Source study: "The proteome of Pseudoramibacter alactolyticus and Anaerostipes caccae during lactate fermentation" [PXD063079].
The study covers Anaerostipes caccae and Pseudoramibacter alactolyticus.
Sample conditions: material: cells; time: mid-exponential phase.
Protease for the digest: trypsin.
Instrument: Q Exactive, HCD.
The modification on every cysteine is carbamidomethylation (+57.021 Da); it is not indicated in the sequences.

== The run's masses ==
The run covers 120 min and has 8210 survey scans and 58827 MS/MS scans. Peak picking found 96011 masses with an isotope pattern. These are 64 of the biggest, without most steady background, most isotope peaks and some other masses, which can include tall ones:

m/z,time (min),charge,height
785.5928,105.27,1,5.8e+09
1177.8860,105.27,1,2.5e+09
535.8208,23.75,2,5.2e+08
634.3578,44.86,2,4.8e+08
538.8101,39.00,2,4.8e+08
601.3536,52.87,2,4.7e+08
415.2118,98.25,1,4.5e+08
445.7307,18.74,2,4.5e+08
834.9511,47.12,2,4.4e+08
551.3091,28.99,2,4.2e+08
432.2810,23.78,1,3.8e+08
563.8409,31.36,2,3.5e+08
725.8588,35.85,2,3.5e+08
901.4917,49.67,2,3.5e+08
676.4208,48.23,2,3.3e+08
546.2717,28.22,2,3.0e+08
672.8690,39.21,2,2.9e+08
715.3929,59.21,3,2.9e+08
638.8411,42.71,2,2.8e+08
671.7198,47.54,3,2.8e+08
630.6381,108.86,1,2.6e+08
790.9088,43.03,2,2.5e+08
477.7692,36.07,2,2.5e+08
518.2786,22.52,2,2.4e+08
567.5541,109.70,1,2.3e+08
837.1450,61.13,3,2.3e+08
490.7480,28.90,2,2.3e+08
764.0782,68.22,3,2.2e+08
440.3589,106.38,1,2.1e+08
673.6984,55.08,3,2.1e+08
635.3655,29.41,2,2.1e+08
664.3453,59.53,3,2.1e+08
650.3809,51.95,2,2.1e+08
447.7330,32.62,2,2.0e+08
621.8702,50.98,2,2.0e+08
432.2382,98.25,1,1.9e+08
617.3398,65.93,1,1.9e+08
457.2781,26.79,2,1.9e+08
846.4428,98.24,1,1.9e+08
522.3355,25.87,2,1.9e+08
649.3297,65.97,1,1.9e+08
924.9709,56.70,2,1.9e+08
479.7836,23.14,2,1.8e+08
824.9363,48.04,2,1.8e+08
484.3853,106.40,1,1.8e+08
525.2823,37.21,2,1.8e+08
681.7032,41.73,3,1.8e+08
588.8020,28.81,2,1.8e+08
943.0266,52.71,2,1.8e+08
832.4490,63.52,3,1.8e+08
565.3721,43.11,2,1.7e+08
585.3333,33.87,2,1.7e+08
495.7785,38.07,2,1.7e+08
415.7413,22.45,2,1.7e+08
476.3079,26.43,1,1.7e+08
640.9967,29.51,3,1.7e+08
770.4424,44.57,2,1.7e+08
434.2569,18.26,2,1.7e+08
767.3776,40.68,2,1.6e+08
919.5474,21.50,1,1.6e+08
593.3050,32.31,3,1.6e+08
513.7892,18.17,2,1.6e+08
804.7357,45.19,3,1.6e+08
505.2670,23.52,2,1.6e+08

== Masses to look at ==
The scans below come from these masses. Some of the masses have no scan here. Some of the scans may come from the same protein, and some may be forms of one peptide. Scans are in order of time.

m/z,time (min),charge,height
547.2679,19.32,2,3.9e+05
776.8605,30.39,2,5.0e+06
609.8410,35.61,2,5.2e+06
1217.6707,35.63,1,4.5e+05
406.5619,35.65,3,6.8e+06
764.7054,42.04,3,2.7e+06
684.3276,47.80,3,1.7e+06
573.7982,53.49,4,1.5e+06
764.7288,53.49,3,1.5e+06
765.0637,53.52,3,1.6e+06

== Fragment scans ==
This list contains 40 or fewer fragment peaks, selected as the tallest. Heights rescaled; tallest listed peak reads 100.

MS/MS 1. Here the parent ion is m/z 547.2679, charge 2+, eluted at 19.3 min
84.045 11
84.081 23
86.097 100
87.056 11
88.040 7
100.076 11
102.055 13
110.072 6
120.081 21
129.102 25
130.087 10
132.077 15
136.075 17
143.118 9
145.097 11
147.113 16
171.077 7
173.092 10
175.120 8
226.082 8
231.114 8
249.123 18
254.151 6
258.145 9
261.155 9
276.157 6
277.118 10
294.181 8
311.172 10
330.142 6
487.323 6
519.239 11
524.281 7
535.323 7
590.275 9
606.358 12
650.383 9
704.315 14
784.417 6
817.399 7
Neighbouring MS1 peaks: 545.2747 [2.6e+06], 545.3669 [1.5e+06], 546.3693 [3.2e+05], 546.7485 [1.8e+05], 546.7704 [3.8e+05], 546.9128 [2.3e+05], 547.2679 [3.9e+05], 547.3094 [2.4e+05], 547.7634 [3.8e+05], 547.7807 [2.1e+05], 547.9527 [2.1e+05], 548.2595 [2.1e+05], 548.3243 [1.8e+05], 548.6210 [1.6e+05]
Annotated peaks: 147.113: y1, 276.157: y2, 519.239: y5, 590.275: y6, 704.315: y7, 817.399: y8, 277.118: b2, 129.102: y1-H2O, 130.087: y1-NH3, 258.145: y2-H2O, 102.055: a1, 249.123: a2, 84.045: imm E-H2O, 84.081: imm K-NH3, 86.097: imm L/I, 87.056: imm N, 88.040: imm D, 120.081: imm F
Top hit: EFINAAGDEK (85%); alternatively something else (15%)
Source protein: Ketose-bisphosphate aldolase (ANACAC_02672, B0MGG1, Anaerostipes caccae)

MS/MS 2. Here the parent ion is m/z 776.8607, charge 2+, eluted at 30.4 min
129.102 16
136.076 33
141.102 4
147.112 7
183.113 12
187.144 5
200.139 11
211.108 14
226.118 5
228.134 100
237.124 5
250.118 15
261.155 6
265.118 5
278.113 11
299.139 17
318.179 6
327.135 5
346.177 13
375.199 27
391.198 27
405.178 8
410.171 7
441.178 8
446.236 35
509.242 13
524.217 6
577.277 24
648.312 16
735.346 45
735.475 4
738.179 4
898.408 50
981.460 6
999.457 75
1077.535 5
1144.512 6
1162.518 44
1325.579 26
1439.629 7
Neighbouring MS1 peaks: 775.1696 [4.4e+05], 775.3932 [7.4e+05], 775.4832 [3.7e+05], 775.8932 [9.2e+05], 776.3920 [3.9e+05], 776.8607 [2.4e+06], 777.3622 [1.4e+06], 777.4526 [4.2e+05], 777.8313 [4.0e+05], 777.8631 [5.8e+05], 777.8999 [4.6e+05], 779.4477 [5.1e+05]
Annotated peaks: 147.112: y1, 261.155: y2, 318.179: y3, 375.199: y4, 446.236: y5, 577.277: y6, 648.312: y7, 735.346: y8, 898.408: y9, 999.457: y10, 1162.518: y11, 1325.579: y12, 1439.629: y13, 228.134: b2, 391.198: b3, 129.102: y1-H2O, 1144.512: y11-H2O, 211.108: b2-NH3, 200.139: a2, 237.124: internal YT-CO, 250.118: internal NY-CO, 265.118: internal YT, 278.113: internal NY, 299.139: internal YY-CO, 327.135: internal YY, 441.178: internal NYY, 136.076: imm Y
Top hit: INYYTYSAMAGGNK (99%)
Source protein: Ketose-bisphosphate aldolase (ANACAC_02672, B0MGG1, Anaerostipes caccae)

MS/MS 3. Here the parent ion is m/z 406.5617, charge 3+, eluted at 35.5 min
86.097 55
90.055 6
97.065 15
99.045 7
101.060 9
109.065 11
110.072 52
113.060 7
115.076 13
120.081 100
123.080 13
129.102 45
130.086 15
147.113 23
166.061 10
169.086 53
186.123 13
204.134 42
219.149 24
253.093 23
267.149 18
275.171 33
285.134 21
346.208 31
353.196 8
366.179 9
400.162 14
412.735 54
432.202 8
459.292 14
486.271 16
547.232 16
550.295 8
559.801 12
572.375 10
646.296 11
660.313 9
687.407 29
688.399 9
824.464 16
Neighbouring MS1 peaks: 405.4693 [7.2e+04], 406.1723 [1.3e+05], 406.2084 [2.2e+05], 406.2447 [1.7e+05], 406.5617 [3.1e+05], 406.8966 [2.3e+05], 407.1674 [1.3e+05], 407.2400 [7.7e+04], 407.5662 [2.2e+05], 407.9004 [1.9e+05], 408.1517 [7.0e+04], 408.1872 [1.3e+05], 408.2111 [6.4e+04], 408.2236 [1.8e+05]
Annotated peaks: 147.113: y1, 204.134: y2, 275.171: y3, 346.208: y4, 459.292: y5, 572.375: y6, 687.407: y7, 824.464: y8, 412.735: y8²⁺, 486.271: y9²⁺, 559.801: y10²⁺, 646.296: b5, 129.102: y1-H2O, 130.086: y1-NH3, 186.123: y2-H2O, 219.149: a2, 253.093: internal HD, 285.134: internal FH, 366.179: internal HDI, 400.162: internal FHD, 432.202: internal FFH, 547.232: internal FFHD, 86.097: imm L/I, 110.072: imm H, 120.081: imm F
Top hit: VFFHDIIAAGK (99%)
Source protein: Ketose-bisphosphate aldolase (ANACAC_02672, B0MGG1, Anaerostipes caccae)

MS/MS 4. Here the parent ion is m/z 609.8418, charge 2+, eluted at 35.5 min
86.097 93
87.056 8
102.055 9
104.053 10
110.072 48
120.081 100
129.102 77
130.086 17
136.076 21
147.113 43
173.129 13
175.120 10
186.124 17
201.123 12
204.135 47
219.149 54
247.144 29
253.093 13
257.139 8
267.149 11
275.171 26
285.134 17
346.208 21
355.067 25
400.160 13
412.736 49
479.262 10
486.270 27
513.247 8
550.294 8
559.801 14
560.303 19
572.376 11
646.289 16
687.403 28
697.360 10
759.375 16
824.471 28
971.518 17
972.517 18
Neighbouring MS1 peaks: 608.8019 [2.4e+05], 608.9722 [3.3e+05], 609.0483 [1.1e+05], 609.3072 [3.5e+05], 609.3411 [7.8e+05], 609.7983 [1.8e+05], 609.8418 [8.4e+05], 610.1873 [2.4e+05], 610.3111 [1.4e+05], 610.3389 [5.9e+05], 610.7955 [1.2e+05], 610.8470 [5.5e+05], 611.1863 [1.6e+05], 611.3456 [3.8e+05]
Annotated peaks: 147.113: y1, 204.135: y2, 275.171: y3, 346.208: y4, 572.376: y6, 687.403: y7, 824.471: y8, 412.736: y8²⁺, 971.518: y9, 486.270: y9²⁺, 559.801: y10²⁺, 247.144: b2, 646.289: b5, 759.375: b6, 129.102: y1-H2O, 130.086: y1-NH3, 186.124: y2-H2O, 219.149: a2, 253.093: internal HD, 257.139: internal FH-CO, 285.134: internal FH, 400.160: internal FHD, 479.262: internal HDII, 513.247: internal FHDI, 86.097: imm L/I, 110.072: imm H, 120.081: imm F, 560.303: y10²⁺ 13C, 972.517: y9 13C
Top hit: VFFHDIIAAGK via the M+1 peak (99%)
Source protein: Ketose-bisphosphate aldolase (ANACAC_02672, B0MGG1, Anaerostipes caccae)

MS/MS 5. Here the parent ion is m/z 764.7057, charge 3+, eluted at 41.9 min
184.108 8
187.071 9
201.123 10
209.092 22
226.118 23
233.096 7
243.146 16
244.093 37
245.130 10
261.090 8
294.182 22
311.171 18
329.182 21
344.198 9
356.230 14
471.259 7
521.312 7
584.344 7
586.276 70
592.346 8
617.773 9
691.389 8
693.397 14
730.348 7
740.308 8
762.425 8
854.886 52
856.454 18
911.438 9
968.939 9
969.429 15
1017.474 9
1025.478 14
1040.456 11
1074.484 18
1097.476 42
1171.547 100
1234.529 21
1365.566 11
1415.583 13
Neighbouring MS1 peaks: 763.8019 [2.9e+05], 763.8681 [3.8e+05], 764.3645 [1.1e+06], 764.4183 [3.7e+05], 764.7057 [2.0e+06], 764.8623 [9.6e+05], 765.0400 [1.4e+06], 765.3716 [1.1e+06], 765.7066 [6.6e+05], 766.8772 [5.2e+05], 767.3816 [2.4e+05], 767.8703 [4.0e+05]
Annotated peaks: 294.182: y2, 740.308: y6, 1040.456: y10, 1097.476: y11, 1234.529: y12, 617.773: y12²⁺, 1365.566: y13, 854.886: y16²⁺, 911.438: y17²⁺, 968.939: y18²⁺, 1025.478: y19²⁺, 243.146: b2, 356.230: b3, 471.259: b4, 584.344: b5, 226.118: b2-NH3, 344.198: internal PFV
Top hit: NKIDIPFVMHGGSGVSDEDFK (99%)
Source protein: Ketose-bisphosphate aldolase (ANACAC_02672, B0MGG1, Anaerostipes caccae)

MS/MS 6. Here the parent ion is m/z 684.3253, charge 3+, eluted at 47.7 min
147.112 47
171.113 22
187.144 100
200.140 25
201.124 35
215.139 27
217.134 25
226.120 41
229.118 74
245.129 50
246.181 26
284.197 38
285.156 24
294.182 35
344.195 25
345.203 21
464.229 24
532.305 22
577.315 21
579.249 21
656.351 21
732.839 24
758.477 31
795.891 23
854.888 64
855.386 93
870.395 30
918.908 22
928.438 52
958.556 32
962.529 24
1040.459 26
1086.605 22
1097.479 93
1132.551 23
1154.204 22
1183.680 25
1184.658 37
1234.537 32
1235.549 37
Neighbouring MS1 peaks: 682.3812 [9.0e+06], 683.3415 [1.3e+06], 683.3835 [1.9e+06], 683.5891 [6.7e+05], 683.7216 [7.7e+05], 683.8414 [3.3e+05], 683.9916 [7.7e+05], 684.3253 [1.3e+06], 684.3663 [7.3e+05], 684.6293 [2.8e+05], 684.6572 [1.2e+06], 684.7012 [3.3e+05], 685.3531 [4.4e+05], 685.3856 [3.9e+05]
Annotated peaks: 147.112: y1, 294.182: y2, 1040.459: y10, 1097.479: y11, 1234.537: y12, 854.888: y16²⁺, 229.118: b2, 201.124: a2, 344.195: internal PFV, 855.386: y16²⁺ 13C, 1235.549: y12 13C
Top hit: IDIPFVMHGGSGVSDEDFK via the M+1 peak (90%)
Source protein: Ketose-bisphosphate aldolase (ANACAC_02672, B0MGG1, Anaerostipes caccae)

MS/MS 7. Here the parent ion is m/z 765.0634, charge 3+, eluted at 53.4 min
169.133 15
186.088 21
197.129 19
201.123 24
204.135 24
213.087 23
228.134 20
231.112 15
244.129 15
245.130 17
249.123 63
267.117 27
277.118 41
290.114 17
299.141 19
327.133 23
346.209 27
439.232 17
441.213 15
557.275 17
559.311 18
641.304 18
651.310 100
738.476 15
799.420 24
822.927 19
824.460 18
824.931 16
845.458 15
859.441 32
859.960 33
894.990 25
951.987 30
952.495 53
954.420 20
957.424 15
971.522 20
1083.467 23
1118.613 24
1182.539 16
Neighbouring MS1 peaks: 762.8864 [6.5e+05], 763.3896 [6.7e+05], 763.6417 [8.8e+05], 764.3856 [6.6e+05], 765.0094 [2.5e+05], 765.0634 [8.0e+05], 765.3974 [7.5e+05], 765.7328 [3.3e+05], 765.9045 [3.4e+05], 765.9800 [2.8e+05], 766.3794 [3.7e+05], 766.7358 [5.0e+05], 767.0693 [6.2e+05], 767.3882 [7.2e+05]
Annotated peaks: 204.135: y2, 346.209: y4, 824.460: y8, 971.522: y9, 1118.613: y10, 859.441: y16²⁺, 951.987: y18²⁺, 277.118: b2, 557.275: b5-H2O, 249.123: a2, 952.495: y18²⁺ 13C
Top hit: EFINAAGDEKVFFHDIIAAGK via the M+1 peak (90%)
Source protein: Ketose-bisphosphate aldolase (ANACAC_02672, B0MGG1, Anaerostipes caccae)

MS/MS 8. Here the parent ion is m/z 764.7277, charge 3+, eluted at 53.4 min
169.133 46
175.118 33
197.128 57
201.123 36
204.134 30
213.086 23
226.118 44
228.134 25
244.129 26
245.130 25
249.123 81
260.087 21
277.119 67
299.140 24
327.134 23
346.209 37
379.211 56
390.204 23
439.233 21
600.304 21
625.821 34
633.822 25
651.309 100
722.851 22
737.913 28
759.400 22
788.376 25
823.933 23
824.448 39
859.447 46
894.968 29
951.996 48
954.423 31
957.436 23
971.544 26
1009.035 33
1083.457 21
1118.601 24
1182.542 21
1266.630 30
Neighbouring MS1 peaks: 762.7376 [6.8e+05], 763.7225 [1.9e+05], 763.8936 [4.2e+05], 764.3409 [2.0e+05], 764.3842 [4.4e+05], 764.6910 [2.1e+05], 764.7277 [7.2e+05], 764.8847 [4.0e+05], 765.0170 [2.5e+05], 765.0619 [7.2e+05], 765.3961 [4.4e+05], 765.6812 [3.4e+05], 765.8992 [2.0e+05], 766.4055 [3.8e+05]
Annotated peaks: 204.134: y2, 346.209: y4, 971.544: y9, 1118.601: y10, 737.913: y13²⁺, 823.933: y15²⁺, 859.447: y16²⁺, 894.968: y17²⁺, 951.996: y18²⁺, 277.119: b2, 390.204: b3, 249.123: a2
Top hit: EFINAAGDEKVFFHDIIAAGK (99%)
Source protein: Ketose-bisphosphate aldolase (ANACAC_02672, B0MGG1, Anaerostipes caccae)

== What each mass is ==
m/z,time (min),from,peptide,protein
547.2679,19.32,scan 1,EFINAAGDEK,Ketose-bisphosphate aldolase (B0MGG1)
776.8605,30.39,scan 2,INYYTYSAMAGGNK,Ketose-bisphosphate aldolase (B0MGG1)
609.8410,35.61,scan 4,VFFHDIIAAGK via the M+1 peak,Ketose-bisphosphate aldolase (B0MGG1)
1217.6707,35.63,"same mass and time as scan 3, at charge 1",VFFHDIIAAGK,Ketose-bisphosphate aldolase (B0MGG1)
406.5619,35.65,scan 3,VFFHDIIAAGK,Ketose-bisphosphate aldolase (B0MGG1)
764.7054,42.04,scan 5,NKIDIPFVMHGGSGVSDEDFK,Ketose-bisphosphate aldolase (B0MGG1)
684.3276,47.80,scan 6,IDIPFVMHGGSGVSDEDFK via the M+1 peak,Ketose-bisphosphate aldolase (B0MGG1)
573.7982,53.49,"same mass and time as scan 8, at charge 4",EFINAAGDEKVFFHDIIAAGK,Ketose-bisphosphate aldolase (B0MGG1)
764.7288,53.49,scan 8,EFINAAGDEKVFFHDIIAAGK,Ketose-bisphosphate aldolase (B0MGG1)
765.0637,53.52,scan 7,EFINAAGDEKVFFHDIIAAGK via the M+1 peak,Ketose-bisphosphate aldolase (B0MGG1)

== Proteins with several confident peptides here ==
- Scans 1, 2, 3, 4, 5, 6, 7 and 8: 6 peptides of Ketose-bisphosphate aldolase (ANACAC_02672, B0MGG1, Anaerostipes caccae). These scans cover residues 208-228, 238-251 and 254-274 of its 294 residues.